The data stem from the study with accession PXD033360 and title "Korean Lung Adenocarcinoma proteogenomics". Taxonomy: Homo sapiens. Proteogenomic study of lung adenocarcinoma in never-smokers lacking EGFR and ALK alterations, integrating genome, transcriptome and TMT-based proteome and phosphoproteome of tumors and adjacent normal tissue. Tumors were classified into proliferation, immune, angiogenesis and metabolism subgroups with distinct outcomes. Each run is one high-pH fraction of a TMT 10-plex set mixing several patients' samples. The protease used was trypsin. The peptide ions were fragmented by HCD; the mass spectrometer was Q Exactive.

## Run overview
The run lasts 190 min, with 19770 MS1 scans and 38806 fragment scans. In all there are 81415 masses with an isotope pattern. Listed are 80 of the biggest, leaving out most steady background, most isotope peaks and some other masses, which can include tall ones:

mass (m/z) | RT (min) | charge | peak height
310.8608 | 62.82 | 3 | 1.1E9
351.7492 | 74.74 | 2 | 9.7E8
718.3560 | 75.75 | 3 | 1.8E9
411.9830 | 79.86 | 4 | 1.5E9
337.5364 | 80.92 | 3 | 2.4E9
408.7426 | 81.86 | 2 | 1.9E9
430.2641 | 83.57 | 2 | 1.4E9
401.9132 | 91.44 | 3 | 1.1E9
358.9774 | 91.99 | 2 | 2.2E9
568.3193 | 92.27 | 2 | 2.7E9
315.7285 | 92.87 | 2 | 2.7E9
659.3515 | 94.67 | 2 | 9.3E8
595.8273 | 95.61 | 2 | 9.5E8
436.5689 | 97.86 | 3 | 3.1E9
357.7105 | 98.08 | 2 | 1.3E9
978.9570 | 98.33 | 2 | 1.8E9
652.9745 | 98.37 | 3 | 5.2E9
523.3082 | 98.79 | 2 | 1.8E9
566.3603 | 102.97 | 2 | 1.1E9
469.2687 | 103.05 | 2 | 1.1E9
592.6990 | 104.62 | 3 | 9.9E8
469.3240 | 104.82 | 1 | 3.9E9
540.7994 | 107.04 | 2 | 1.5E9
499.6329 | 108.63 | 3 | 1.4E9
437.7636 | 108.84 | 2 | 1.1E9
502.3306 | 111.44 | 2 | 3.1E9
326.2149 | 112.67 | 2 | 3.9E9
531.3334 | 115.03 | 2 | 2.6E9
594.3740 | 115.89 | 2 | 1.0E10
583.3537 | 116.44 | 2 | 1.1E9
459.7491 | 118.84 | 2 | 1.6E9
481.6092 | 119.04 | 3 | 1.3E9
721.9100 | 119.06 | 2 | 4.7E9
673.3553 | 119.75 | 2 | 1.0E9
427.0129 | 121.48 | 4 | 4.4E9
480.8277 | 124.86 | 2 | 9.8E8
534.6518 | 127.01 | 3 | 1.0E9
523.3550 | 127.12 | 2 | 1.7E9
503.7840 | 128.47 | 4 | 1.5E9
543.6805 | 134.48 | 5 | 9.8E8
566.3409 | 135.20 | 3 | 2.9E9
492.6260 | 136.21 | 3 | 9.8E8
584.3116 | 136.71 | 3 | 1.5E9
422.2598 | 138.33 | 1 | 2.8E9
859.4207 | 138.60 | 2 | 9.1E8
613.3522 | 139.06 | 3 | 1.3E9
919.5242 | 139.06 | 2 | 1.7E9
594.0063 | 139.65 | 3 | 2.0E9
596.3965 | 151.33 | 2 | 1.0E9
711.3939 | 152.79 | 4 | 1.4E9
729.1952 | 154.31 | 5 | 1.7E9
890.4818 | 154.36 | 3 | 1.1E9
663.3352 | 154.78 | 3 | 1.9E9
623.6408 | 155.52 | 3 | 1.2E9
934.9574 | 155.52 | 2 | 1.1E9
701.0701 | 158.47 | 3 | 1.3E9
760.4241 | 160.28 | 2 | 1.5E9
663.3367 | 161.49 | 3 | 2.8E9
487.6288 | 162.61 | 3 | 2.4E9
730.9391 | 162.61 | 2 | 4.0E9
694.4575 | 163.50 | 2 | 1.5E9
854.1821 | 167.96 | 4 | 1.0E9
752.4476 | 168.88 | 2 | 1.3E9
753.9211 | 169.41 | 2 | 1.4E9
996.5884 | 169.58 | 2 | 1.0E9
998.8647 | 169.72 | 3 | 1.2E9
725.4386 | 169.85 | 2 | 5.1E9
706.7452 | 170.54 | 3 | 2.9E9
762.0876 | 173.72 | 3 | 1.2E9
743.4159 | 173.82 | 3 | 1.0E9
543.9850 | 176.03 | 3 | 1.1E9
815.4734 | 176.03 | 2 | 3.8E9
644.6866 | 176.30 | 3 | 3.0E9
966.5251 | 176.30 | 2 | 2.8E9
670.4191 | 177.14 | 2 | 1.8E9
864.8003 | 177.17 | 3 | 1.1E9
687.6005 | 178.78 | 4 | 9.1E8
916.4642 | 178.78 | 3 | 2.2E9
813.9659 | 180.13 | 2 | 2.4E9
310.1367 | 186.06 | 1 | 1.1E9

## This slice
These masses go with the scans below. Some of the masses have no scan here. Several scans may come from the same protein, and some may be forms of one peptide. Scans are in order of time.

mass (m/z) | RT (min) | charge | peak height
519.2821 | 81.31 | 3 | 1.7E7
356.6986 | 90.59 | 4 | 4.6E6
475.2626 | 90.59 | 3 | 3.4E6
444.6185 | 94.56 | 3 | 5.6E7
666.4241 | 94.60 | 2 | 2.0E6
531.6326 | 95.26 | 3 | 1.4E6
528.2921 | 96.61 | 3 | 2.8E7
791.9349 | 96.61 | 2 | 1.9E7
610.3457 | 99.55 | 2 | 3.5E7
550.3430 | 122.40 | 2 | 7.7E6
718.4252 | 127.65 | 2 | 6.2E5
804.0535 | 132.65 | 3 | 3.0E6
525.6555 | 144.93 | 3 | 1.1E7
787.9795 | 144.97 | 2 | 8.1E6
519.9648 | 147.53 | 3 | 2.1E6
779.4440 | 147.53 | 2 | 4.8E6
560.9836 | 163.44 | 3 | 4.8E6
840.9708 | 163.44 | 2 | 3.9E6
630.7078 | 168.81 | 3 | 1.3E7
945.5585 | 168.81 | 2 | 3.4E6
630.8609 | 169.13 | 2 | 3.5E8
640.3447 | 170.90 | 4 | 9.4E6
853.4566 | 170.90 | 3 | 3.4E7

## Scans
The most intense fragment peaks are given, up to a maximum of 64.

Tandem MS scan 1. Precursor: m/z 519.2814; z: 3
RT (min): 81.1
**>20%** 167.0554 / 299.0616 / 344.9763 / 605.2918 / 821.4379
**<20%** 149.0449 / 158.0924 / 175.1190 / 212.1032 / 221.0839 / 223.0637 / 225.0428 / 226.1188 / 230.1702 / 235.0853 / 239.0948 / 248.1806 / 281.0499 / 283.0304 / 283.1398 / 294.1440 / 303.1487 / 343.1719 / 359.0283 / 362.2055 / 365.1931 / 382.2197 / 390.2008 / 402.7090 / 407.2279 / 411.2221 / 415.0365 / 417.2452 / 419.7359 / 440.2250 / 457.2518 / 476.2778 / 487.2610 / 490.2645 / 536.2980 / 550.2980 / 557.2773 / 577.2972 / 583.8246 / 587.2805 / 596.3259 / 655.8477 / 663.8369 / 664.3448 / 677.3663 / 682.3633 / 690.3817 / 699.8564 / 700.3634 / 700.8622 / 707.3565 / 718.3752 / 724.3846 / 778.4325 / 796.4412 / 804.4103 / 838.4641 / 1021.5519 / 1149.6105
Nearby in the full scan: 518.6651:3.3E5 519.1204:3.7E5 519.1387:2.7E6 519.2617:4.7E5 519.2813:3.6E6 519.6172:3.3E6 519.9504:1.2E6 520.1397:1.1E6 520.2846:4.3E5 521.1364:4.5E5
Candidate: (tmt)-C(cam)QSLPQRPNAR (99%)
From: Laminin subunit beta-3 (LAMB3, Q13751)
Annotation: 821.4379 is y7-NH3, 605.2918 is b3, 457.2518 is y4, 175.1190 is y1, 718.3752 is b4, 700.3634 is b4-H2O, 390.2008 is b1, 587.2805 is b3-H2O, 577.2972 is a3, 230.1702 is tag ion, 724.3846 is y6-NH3, 419.7359 is y7++, 411.2221 is y7-NH3++, 690.3817 is a4, 440.2250 is y4-NH3, 596.3259 is y5-NH3, 362.2055 is a1, 682.3633 is b10-H2O++, 1021.5519 is y9-NH3, 838.4641 is y7, 382.2197 is internal PQR, 583.8246 is y10++, 655.8477 is b9++, 158.0924 is y1-NH3, 1149.6105 is y10-NH3, 476.2778 is y8++, 490.2645 is a2, 283.1398 is internal PNA, 550.2980 is b7++, 343.1719 is y3-NH3

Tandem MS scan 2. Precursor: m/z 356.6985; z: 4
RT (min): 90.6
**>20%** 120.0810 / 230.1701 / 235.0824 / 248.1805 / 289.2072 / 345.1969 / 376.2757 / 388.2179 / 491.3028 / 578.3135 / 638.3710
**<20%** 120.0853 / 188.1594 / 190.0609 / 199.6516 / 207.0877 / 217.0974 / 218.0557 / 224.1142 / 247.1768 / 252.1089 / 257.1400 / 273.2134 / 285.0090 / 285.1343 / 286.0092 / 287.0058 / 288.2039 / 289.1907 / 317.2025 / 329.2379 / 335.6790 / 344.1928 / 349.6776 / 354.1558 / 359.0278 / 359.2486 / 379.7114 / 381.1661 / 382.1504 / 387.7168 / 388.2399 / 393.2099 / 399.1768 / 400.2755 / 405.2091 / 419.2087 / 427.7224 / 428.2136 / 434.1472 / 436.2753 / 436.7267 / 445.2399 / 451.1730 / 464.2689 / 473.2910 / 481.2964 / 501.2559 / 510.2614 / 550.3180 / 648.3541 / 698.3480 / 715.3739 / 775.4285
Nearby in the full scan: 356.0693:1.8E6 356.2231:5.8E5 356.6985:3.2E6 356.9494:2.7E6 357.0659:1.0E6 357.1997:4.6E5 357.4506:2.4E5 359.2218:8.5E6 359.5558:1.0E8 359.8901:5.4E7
Candidate: (tmt)-ASFNHFDK(tmt) (99%)
From: Alpha-actinin-4 (ACTN4, O43707)
Annotation: 120.0810 is immonium F, 638.3710 is y3, 376.2757 is y1, 491.3028 is y2, 230.1701 is tag ion, 388.2179 is y4++, 388.2399 is b2, 399.1768 is internal FNH, 775.4285 is y4, 510.2614 is y6-NH3++, 436.7267 is y5-NH3++, 445.2399 is y5++, 359.2486 is y1-NH3, 473.2910 is y2-H2O, 273.2134 is a1

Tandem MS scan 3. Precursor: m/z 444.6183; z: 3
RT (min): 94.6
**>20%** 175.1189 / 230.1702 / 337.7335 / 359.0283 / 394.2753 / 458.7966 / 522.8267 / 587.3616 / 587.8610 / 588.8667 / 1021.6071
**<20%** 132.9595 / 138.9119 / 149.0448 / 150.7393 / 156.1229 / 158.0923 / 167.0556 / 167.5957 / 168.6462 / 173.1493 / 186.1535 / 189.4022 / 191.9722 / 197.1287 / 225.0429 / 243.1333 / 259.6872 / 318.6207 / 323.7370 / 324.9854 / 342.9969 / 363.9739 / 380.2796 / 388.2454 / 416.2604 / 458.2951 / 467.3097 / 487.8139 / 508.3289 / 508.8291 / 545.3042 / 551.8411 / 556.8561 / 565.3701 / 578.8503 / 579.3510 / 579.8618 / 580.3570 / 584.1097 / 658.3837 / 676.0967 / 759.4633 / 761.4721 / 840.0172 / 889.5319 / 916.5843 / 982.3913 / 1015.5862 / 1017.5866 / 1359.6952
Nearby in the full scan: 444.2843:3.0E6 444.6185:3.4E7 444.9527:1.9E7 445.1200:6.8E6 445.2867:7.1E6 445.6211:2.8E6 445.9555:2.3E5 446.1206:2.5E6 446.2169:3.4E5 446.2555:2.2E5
Candidate: (tmt)-SK(tmt)IEQIR (99%)
From: Laminin subunit beta-3 (LAMB3, Q13751)
Annotation: 458.7966 is b4++, 175.1189 is y1, 394.2753 is b3++, 522.8267 is b5++, 230.1702 is tag ion, 337.7335 is b2++, 158.0923 is y1-NH3, 416.2604 is y3, 545.3042 is y4, 508.3289 is y6++, 916.5843 is b4, 658.3837 is y5

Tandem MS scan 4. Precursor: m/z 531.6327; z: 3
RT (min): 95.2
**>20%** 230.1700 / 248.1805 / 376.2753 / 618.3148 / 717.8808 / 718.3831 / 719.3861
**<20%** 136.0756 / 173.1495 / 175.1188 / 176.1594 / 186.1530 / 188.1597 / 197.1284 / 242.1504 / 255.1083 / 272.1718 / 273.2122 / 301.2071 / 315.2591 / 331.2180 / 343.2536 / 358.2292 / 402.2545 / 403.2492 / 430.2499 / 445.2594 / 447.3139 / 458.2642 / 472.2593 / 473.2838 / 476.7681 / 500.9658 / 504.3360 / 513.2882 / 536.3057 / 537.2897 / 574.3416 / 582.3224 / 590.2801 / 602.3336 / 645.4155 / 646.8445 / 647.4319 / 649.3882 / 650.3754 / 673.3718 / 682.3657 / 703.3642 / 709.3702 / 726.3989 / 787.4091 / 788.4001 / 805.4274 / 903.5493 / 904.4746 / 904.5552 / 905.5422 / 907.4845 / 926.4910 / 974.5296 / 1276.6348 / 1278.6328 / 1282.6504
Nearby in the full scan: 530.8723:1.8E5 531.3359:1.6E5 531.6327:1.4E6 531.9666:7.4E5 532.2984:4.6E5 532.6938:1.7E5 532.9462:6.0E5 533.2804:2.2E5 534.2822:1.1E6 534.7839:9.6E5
Candidate: (tmt)-AETAAN(deam)RIC(cam)K(tmt) (95%)
From: Alpha-actinin-4 (ACTN4, O43707) (or a close relative)
Annotation: 230.1700 is tag ion, 376.2753 is y1, 536.3057 is y2, 602.3336 is b4, 430.2499 is b2, 582.3224 is y8++, 403.2492 is y4++, 673.3718 is b5, 301.2071 is b1, 646.8445 is y9++, 273.2122 is a1, 788.4001 is b6, 402.2545 is a2, 574.3416 is a4, 974.5296 is y6-NH3, 926.4910 is b7-H2O, 649.3882 is y3, 513.2882 is b3-H2O

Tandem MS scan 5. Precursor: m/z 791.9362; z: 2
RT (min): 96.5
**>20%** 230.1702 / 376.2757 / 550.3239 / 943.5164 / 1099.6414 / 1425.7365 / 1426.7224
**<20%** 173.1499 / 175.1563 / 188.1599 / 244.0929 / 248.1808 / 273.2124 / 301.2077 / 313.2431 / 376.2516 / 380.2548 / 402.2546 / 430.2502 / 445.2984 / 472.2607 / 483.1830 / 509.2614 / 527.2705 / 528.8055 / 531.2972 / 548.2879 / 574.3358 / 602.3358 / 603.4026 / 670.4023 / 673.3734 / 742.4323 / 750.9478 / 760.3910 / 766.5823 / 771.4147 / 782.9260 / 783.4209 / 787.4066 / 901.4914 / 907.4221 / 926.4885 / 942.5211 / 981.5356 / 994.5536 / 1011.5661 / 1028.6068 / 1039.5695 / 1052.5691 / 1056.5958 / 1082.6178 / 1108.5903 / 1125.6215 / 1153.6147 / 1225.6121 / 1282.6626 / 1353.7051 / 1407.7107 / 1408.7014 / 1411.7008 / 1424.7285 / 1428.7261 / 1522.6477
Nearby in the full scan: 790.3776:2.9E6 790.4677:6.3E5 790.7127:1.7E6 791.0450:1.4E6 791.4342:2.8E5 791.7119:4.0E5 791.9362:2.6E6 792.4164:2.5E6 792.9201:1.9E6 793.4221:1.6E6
Compared with scan 4, this peptide measures about 10.02 Da lighter. The peaks in common include scan 4's b1, b2, b4, b5 and y1.
Candidate: (tmt)-AETAANRIC(triox)K(tmt) (90%)
From: Alpha-actinin-4 (ACTN4, O43707) (or a close relative)
Annotation: 376.2757 is y1, 230.1702 is tag ion, 943.5164 is b7, 527.2705 is y2, 430.2502 is b2, 1028.6068 is a8, 926.4885 is b7-NH3, 1056.5958 is b8, 1039.5695 is b8-NH3, 673.3734 is b5, 531.2972 is b3, 301.2077 is b1, 783.4209 is parent-NH3++, 602.3358 is b4, 273.2124 is a1, 472.2607 is b7++, 1153.6147 is y8, 402.2546 is a2, 1282.6626 is y9, 782.9260 is parent-H2O++, 1052.5691 is y7, 981.5356 is y6, 574.3358 is a4, 509.2614 is y2-H2O, 528.8055 is b8++

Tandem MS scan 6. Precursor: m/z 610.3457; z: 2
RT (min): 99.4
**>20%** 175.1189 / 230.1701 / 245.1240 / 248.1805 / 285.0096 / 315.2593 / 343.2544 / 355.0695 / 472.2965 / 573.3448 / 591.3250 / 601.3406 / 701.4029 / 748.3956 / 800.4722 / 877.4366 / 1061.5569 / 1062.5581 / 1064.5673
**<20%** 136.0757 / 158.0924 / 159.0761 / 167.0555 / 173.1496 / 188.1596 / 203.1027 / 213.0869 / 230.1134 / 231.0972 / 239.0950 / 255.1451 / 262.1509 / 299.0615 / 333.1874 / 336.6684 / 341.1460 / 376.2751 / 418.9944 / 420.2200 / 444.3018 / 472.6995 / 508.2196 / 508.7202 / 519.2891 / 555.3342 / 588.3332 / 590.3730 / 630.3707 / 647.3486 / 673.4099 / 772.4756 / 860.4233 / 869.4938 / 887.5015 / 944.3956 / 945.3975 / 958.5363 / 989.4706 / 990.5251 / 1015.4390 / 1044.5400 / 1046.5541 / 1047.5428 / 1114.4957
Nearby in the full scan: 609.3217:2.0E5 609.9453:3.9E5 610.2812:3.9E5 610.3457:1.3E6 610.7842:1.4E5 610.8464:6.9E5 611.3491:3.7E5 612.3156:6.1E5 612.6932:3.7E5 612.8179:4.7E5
Candidate: (tmt)-LETQVSASR (99%)
From: Laminin subunit beta-3 (LAMB3, Q13751)
Annotation: 230.1701 is tag ion, 701.4029 is b4, 175.1189 is y1, 472.2965 is b2, 877.4366 is y8, 601.3406 is parent-H2O++, 748.3956 is y7, 315.2593 is a1, 343.2544 is b1, 800.4722 is b5, 245.1240 is y2-NH3, 573.3448 is b3, 158.0924 is y1-NH3, 887.5015 is b6, 203.1027 is internal ET-CO, 869.4938 is b6-H2O, 231.0972 is internal ET, 444.3018 is a2, 647.3486 is y6, 673.4099 is a4, 519.2891 is y5, 420.2200 is y4, 230.1134 is internal TQ, 333.1874 is y3, 159.0761 is internal SA, 772.4756 is a5, 213.0869 is internal ET-H2O, 958.5363 is b7, 555.3342 is b3-H2O, 262.1509 is y2

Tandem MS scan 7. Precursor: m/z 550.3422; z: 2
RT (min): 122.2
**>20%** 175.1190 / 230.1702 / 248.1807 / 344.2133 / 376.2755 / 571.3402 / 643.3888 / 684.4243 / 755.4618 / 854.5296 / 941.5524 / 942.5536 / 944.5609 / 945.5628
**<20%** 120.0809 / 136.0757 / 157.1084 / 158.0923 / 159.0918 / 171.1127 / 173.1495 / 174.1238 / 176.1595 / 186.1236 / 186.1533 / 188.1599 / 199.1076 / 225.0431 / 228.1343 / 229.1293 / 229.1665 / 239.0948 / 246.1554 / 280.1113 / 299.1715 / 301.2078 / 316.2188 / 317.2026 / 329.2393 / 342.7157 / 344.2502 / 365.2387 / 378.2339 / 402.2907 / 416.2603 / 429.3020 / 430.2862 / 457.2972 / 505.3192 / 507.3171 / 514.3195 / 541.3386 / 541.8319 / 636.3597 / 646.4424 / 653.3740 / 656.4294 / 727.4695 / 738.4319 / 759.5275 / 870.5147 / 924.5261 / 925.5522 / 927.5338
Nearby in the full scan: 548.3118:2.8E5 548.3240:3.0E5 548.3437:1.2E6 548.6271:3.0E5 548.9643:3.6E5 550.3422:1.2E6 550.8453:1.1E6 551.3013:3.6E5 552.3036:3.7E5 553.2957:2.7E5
Candidate: (tmt)-NLGGLAVAR (99%)
From: Transgelin-2 (TAGLN2, P37802)
Annotation: 230.1702 is tag ion, 755.4618 is b6, 175.1190 is y1, 684.4243 is b5, 571.3402 is b4, 344.2133 is b1, 643.3888 is y7, 854.5296 is b7, 656.4294 is a5, 229.1293 is y2-NH3, 158.0923 is y1-NH3, 541.8319 is parent-NH3++, 457.2972 is b2, 316.2188 is a1, 429.3020 is a2, 541.3386 is parent-H2O++, 299.1715 is internal GGLA, 228.1343 is internal LGG, 727.4695 is a6, 246.1554 is y2, 171.1127 is internal LG, 416.2603 is y4, 738.4319 is b6-NH3, 514.3195 is b3, 157.1084 is y1-H2O

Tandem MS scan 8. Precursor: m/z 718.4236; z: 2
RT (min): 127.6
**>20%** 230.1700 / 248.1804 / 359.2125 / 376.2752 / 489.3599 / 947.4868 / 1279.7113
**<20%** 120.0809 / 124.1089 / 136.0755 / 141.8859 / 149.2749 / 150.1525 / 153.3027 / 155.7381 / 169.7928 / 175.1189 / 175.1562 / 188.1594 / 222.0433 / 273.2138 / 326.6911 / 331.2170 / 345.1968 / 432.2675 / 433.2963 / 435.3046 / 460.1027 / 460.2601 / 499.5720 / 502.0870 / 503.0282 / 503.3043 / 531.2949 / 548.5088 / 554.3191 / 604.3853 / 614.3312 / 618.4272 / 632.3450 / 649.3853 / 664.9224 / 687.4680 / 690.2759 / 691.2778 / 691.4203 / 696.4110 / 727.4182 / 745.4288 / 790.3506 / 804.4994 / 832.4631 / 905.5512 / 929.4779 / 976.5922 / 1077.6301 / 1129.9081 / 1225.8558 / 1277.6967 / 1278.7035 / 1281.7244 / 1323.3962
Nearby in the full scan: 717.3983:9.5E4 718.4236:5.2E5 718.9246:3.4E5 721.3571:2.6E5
Candidate: (tmt)-ETATLSDIK(tmt) (99%)
From: Alpha-actinin-4 (ACTN4, O43707)
Annotation: 230.1700 is tag ion, 489.3599 is y2, 376.2752 is y1, 947.4868 is b7, 359.2125 is b1, 632.3450 is b4, 531.2949 is b3, 691.4203 is y4, 460.2601 is b2, 745.4288 is b5, 331.2170 is a1, 976.5922 is y7, 1077.6301 is y8, 503.3043 is a3, 727.4182 is b5-H2O, 905.5512 is y6, 804.4994 is y5, 832.4631 is b6, 929.4779 is b7-H2O, 614.3312 is b4-H2O, 604.3853 is y3, 432.2675 is a2

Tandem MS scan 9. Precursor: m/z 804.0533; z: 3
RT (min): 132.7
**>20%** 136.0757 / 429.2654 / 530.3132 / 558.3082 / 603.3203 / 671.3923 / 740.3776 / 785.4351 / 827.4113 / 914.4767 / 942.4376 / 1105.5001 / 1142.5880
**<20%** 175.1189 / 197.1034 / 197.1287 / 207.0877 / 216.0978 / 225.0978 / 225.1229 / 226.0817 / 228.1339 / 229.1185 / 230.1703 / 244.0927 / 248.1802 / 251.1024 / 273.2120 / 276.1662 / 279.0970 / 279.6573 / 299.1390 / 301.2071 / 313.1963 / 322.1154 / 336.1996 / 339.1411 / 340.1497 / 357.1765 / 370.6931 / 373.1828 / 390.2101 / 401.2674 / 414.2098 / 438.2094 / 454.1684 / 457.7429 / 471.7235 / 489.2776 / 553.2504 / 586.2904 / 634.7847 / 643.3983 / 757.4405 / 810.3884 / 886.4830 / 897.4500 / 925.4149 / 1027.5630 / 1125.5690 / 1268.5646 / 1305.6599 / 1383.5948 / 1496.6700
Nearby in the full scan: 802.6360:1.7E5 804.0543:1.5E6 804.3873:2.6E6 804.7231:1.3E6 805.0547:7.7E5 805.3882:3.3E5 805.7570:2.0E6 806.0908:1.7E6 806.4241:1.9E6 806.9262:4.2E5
Candidate: (tmt)-AQELNELDYYDSHNVNTR (99%)
From: Alpha-actinin-4 (ACTN4, O43707)
Annotation: 558.3082 is b3, 136.0757 is immonium Y, 827.4113 is y7, 785.4351 is b5, 671.3923 is b4, 914.4767 is b6, 1142.5880 is b8, 603.3203 is y5, 942.4376 is y8, 1105.5001 is y9, 429.2654 is b2, 740.3776 is y6, 530.3132 is a3, 1383.5948 is y11, 1268.5646 is y10, 489.2776 is y4, 301.2071 is b1, 230.1703 is tag ion, 886.4830 is a6, 390.2101 is y3, 370.6931 is y6++, 244.0927 is internal NE, 175.1189 is y1, 225.0978 is internal SH, 1027.5630 is b7, 251.1024 is internal DY-CO, 226.0817 is internal NE-H2O, 643.3983 is a4, 414.2098 is y7++, 454.1684 is internal DSHN, 586.2904 is y5-NH3, 1125.5690 is b8-NH3, 339.1411 is internal SHN, 757.4405 is a5, 1496.6700 is y12, 553.2504 is y9++, 279.0970 is internal DY, 276.1662 is y2, 897.4500 is b6-NH3, 216.0978 is internal NT, 357.1765 is internal ELN, 373.1828 is y3-NH3, 273.2120 is a1, 228.1339 is internal LN, 229.1185 is internal LD, 925.4149 is y8-NH3, 810.3884 is y7-NH3, 471.7235 is y8++, 1305.6599 is b9, 438.2094 is internal SHNV, 401.2674 is a2, 207.0877 is internal SH-H2O, 634.7847 is y10++, 197.1034 is internal SH-CO

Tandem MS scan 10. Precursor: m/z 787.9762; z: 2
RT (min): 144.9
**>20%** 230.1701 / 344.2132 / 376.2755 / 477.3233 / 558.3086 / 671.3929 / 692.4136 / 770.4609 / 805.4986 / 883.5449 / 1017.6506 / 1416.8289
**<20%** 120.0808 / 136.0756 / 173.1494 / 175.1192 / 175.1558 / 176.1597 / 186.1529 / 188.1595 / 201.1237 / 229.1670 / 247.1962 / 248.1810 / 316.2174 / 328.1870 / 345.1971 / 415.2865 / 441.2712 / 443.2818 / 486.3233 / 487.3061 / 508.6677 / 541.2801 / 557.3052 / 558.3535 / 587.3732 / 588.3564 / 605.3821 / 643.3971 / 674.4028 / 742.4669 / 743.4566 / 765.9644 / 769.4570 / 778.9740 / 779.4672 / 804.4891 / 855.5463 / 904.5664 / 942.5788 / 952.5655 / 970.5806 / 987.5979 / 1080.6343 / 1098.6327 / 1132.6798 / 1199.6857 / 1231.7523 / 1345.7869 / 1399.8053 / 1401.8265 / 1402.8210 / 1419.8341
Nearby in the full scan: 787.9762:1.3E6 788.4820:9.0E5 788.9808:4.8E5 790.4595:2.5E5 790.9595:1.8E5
Candidate: (tmt)-NVDLVLSQTK(tmt) (99%)
From: Laminin subunit beta-3 (LAMB3, Q13751)
Annotation: 558.3086 is b3, 230.1701 is tag ion, 770.4609 is b5, 671.3929 is b4, 344.2132 is b1, 692.4136 is y4, 805.4986 is y5, 376.2755 is y1, 1017.6506 is y7, 883.5449 is b6, 477.3233 is y2, 443.2818 is b2, 904.5664 is y6, 779.4672 is parent-NH3++, 1132.6798 is y8, 415.2865 is a2, 316.2174 is a1, 605.3821 is y3, 742.4669 is a5, 970.5806 is b7, 1231.7523 is y9, 643.3971 is a4, 1098.6327 is b8, 778.9740 is parent-H2O++, 1080.6343 is b8-H2O, 674.4028 is y4-H2O, 952.5655 is b7-H2O, 587.3732 is y3-H2O, 541.2801 is b3-NH3, 588.3564 is y3-NH3, 201.1237 is internal LS, 1199.6857 is b9, 855.5463 is a6, 942.5788 is a7, 441.2712 is internal DLVL, 328.1870 is internal VDL

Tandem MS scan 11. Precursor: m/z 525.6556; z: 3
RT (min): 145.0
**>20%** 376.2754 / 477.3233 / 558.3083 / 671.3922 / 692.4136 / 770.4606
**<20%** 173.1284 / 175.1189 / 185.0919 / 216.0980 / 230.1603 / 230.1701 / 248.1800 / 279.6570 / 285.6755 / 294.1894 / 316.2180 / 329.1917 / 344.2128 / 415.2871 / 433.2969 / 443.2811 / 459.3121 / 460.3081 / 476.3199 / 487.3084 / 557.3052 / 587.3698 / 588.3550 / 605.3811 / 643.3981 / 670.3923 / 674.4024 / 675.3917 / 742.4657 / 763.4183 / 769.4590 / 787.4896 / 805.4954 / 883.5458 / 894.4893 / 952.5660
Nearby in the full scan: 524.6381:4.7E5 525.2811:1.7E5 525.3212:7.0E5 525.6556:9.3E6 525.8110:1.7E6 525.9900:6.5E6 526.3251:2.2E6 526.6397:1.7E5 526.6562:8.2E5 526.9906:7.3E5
Same neutral mass as scan 10, at another charge and at about the same time. The peaks in common include scan 10's b4, b5, b6, y1, y2, y3, y4 and y5.
Candidate: (tmt)-NVDLVLSQTK(tmt) (99%)
From: Laminin subunit beta-3 (LAMB3, Q13751)
Annotation: 558.3083 is b3, 671.3922 is b4, 770.4606 is b5, 477.3233 is y2, 376.2754 is y1, 692.4136 is y4, 230.1701 is tag ion, 588.3550 is y3-NH3, 605.3811 is y3, 344.2128 is b1, 443.2811 is b2, 643.3981 is a4, 805.4954 is y5, 742.4657 is a5, 674.4024 is y4-H2O, 294.1894 is y3-H2O++, 216.0980 is internal SQ, 883.5458 is b6, 415.2871 is a2, 675.3917 is y4-NH3, 587.3698 is y3-H2O, 952.5660 is b7-H2O, 787.4896 is y5-H2O, 459.3121 is y2-H2O, 230.1603 is y2-H2O++, 316.2180 is a1

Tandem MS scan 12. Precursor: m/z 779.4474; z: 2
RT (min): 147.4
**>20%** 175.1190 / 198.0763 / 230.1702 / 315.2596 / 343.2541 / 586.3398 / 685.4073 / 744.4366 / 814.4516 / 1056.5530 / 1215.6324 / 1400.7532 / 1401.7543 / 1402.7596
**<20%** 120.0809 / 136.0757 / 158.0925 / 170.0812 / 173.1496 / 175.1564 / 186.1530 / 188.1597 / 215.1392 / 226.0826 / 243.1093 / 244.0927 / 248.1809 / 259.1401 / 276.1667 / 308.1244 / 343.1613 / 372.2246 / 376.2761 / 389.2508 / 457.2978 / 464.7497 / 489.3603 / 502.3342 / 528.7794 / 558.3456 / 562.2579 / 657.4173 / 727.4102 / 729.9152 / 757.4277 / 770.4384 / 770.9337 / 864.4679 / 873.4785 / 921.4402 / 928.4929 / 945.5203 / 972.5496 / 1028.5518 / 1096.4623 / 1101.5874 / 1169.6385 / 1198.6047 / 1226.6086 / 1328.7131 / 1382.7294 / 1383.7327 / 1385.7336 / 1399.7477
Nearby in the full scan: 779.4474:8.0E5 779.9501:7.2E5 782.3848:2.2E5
Candidate: (tmt)-INEVENQILTR (90%)
From: Alpha-actinin-4 (ACTN4, O43707) (or a close relative)
Annotation: 230.1702 is tag ion, 1215.6324 is y10, 586.3398 is b3, 175.1190 is y1, 315.2596 is a1, 685.4073 is b4, 343.2541 is b1, 814.4516 is b5, 1056.5530 is b7, 744.4366 is y6, 928.4929 is b6, 972.5496 is y8, 457.2978 is b2, 558.3456 is a3, 770.9337 is parent-NH3++, 873.4785 is y7, 1169.6385 is b8, 226.0826 is internal NE-H2O, 259.1401 is y2-NH3, 1101.5874 is y9, 244.0927 is internal NE, 158.0925 is y1-NH3, 243.1093 is internal NQ, 1198.6047 is y10-NH3, 727.4102 is y6-NH3, 1028.5518 is a7, 389.2508 is y3, 770.4384 is parent-H2O++, 276.1667 is y2, 343.1613 is internal NEV, 215.1392 is internal LT, 502.3342 is y4, 372.2246 is y3-NH3, 657.4173 is a4

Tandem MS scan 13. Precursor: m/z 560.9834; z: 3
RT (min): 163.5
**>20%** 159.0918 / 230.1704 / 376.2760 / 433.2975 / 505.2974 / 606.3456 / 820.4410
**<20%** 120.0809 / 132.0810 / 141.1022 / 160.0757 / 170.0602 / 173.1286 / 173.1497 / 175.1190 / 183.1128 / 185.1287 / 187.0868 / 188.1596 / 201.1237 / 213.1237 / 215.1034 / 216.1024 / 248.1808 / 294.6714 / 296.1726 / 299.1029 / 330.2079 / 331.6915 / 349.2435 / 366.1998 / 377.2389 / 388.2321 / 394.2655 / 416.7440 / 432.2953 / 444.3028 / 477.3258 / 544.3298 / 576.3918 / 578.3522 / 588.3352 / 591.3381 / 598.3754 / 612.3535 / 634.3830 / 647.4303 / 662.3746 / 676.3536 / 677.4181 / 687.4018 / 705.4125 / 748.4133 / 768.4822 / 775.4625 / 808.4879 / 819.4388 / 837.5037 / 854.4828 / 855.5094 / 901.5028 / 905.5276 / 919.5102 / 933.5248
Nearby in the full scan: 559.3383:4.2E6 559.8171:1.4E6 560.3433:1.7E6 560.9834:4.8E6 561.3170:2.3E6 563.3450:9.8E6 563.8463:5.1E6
Candidate: (tmt)-FQTVDLWEGK(tmt) (99%)
From: Transgelin-2 (TAGLN2, P37802) (or a close relative)
Annotation: 820.4410 is b5, 433.2975 is y2, 159.0918 is immonium W, 230.1704 is tag ion, 376.2760 is y1, 606.3456 is b3, 505.2974 is b2, 377.2389 is b1, 933.5248 is b6, 748.4133 is y4, 544.3298 is y3-H2O, 705.4125 is b4, 588.3352 is b3-H2O, 201.1237 is internal TV, 578.3522 is a3, 349.2435 is a1, 905.5276 is a6, 173.1286 is internal TV-CO, 215.1034 is internal VD, 687.4018 is b4-H2O, 677.4181 is a4, 366.1998 is y4-NH3++, 183.1128 is internal TV-H2O, 120.0809 is immonium F

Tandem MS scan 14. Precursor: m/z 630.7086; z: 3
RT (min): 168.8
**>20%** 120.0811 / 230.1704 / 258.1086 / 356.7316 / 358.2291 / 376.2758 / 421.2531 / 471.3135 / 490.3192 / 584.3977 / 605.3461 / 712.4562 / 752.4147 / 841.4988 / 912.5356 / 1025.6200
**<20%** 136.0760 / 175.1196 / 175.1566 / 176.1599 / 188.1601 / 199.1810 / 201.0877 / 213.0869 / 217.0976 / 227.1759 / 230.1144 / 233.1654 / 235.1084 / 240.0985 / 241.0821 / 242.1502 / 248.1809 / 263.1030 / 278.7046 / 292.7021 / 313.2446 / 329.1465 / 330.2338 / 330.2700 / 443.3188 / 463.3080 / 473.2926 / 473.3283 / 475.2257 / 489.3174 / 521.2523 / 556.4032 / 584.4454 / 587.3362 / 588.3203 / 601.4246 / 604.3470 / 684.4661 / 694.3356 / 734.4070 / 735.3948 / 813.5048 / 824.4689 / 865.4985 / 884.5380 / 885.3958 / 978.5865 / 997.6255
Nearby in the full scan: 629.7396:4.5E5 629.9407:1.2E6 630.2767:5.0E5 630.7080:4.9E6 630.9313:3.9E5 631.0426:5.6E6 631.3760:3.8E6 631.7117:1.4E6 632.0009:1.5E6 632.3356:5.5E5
Candidate: (tmt)-QLIQEALIFDNK(tmt) (99%)
From: Alpha-actinin-4 (ACTN4, O43707) (or a close relative)
Annotation: 584.3977 is b3, 912.5356 is b6, 490.3192 is y2, 752.4147 is y4, 471.3135 is b2, 841.4988 is b5, 230.1704 is tag ion, 605.3461 is y3, 712.4562 is b4, 358.2291 is b1, 120.0811 is immonium F, 376.2758 is y1, 258.1086 is internal QE, 1025.6200 is b7, 865.4985 is y5, 813.5048 is a5, 473.2926 is y2-NH3, 443.3188 is a2, 884.5380 is a6, 588.3203 is y3-NH3, 199.1810 is internal LI-CO, 556.4032 is a3, 735.3948 is y4-NH3, 997.6255 is a7, 978.5865 is y6, 330.2338 is a1, 201.0877 is internal EA, 734.4070 is y4-H2O, 329.1465 is internal QEA, 263.1030 is internal FD, 587.3362 is y3-H2O, 824.4689 is b5-NH3, 242.1502 is internal IQ, 240.0985 is internal QE-H2O, 684.4661 is a4, 235.1084 is internal FD-CO, 227.1759 is internal LI, 230.1144 is internal QE-CO

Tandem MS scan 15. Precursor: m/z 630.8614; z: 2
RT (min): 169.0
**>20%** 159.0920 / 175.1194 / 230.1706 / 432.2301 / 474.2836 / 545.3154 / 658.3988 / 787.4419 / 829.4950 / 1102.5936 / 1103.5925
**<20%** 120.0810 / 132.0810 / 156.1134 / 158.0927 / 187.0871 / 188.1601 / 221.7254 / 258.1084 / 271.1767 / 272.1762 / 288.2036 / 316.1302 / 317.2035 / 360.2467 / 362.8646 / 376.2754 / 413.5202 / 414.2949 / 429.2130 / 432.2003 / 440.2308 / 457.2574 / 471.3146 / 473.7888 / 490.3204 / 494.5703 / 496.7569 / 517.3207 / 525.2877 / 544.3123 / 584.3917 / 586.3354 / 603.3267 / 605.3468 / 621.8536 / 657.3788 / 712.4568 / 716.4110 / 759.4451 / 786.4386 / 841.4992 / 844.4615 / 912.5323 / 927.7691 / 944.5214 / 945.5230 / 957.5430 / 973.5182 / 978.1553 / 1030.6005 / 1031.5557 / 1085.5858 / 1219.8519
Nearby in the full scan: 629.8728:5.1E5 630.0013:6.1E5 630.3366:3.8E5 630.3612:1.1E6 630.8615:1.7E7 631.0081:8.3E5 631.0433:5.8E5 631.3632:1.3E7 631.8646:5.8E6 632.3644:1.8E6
Candidate: (tmt)-SDLLEWIR (99%)
From: Alpha-actinin-4 (ACTN4, O43707) (or a close relative)
Annotation: 787.4419 is b5, 175.1194 is y1, 432.2301 is b2, 159.0920 is immonium W, 658.3988 is b4, 545.3154 is b3, 829.4950 is y6, 230.1706 is tag ion, 474.2836 is y3, 973.5182 is b6, 945.5230 is a6, 271.1767 is y2-NH3, 457.2574 is y3-NH3, 759.4451 is a5, 158.0927 is y1-NH3, 317.2035 is b1, 944.5214 is y7, 288.2036 is y2, 716.4110 is y5, 621.8536 is parent-H2O++, 429.2130 is internal LEW, 517.3207 is a3, 603.3267 is y4, 316.1302 is internal EW

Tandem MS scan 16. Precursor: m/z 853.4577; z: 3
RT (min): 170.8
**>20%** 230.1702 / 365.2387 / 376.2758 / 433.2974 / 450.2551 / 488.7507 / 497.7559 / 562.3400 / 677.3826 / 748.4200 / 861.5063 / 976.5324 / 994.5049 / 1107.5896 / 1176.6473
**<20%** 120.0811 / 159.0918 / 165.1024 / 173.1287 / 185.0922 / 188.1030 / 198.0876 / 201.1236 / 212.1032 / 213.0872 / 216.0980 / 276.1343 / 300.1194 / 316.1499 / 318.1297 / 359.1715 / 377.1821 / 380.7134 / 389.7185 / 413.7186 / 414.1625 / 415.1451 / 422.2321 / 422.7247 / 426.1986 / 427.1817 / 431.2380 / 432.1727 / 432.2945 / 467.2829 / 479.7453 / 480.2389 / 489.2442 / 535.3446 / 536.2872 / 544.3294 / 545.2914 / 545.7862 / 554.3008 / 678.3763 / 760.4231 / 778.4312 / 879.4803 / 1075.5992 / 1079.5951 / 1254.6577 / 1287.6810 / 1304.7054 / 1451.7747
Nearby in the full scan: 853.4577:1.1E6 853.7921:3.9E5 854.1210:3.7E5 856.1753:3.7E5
Relative to scan 13, this peptide measures about 877.42 Da heavier. Shared peaks include scan 13's y1, y2 and y4. Shifted by that mass: scan 13's b1 to 1254.6577 (b9 here).
Candidate: (tmt)-YGINTTDIFQTVDLWEGK(tmt) (99%)
From: Transgelin-2 (TAGLN2, P37802)
Annotation: 433.2974 is y2, 562.3400 is y3, 748.4200 is y4, 994.5049 is b7, 976.5324 is y6, 230.1702 is tag ion, 677.3826 is b4, 861.5063 is y5, 365.2387 is a1, 450.2551 is b2, 376.2758 is y1, 1107.5896 is b8, 1176.6473 is y8, 1075.5992 is y7, 535.3446 is a3, 120.0811 is immonium F, 276.1343 is internal FQ, 359.1715 is internal FQT-H2O, 216.0980 is internal NT, 159.0918 is immonium W, 1254.6577 is b9, 544.3294 is y3-H2O, 778.4312 is b5, 316.1499 is internal TVD, 432.1727 is internal NTTD, 201.1236 is internal TV, 318.1297 is internal TTD, 1451.7747 is y10, 879.4803 is b6, 198.0876 is internal NT-H2O, 300.1194 is internal TTD-H2O, 1079.5951 is a8, 377.1821 is internal FQT, 1287.6810 is y9-NH3, 1304.7054 is y9, 760.4231 is b5-H2O, 173.1287 is internal TV-CO, 188.1030 is internal NT-CO

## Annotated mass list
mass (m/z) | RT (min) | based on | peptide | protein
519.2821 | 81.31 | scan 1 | (tmt)-C(cam)QSLPQRPNAR | LAMB3
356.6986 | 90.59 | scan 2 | (tmt)-ASFNHFDK(tmt) | ACTN4
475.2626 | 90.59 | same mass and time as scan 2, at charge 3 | (tmt)-ASFNHFDK(tmt) | ACTN4
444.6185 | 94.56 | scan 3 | (tmt)-SK(tmt)IEQIR | LAMB3
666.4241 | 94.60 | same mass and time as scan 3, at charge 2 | (tmt)-SK(tmt)IEQIR | LAMB3
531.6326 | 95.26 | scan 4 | (tmt)-AETAAN(deam)RIC(cam)K(tmt) | ACTN4 (or a close relative)
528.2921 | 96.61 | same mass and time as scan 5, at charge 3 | (tmt)-AETAANRIC(triox)K(tmt) | ACTN4 (or a close relative)
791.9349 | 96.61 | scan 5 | (tmt)-AETAANRIC(triox)K(tmt) | ACTN4 (or a close relative)
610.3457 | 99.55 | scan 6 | (tmt)-LETQVSASR | LAMB3
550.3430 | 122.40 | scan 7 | (tmt)-NLGGLAVAR | TAGLN2
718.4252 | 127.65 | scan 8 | (tmt)-ETATLSDIK(tmt) | ACTN4
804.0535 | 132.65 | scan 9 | (tmt)-AQELNELDYYDSHNVNTR | ACTN4
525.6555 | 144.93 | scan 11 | (tmt)-NVDLVLSQTK(tmt) | LAMB3
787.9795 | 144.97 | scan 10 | (tmt)-NVDLVLSQTK(tmt) | LAMB3
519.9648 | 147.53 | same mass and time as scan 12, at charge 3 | (tmt)-INEVENQILTR | ACTN4 (or a close relative)
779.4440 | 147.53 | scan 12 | (tmt)-INEVENQILTR | ACTN4 (or a close relative)
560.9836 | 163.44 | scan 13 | (tmt)-FQTVDLWEGK(tmt) | TAGLN2 (or a close relative)
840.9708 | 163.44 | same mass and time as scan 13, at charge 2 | (tmt)-FQTVDLWEGK(tmt) | TAGLN2 (or a close relative)
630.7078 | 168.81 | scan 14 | (tmt)-QLIQEALIFDNK(tmt) | ACTN4 (or a close relative)
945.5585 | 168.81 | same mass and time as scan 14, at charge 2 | (tmt)-QLIQEALIFDNK(tmt) | ACTN4 (or a close relative)
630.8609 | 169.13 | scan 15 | (tmt)-SDLLEWIR | ACTN4 (or a close relative)
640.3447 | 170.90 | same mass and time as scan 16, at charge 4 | (tmt)-YGINTTDIFQTVDLWEGK(tmt) | TAGLN2
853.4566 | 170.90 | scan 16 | (tmt)-YGINTTDIFQTVDLWEGK(tmt) | TAGLN2

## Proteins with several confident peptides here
- Scans 1, 3, 6, 10 and 11: 4 peptides of Laminin subunit beta-3 (LAMB3, Q13751). These scans cover residues 173-183, 629-635, 870-878 and 944-953 of its 1172 residues.
- Scans 2, 4, 5, 8, 9, 12, 14 and 15: 7 peptides of Alpha-actinin-4 (ACTN4, O43707). These scans cover residues 274-283, 303-310, 442-450, 477-494, 712-723, 747-757 and 772-779 of its 911 residues. 4 of the peptides could also come from a close relative.
- Scans 7, 13 and 16: 3 peptides of Transgelin-2 (TAGLN2, P37802). These scans cover residues 103-120 and 131-139 of its 199 residues. 1 of the peptides could also come from a close relative.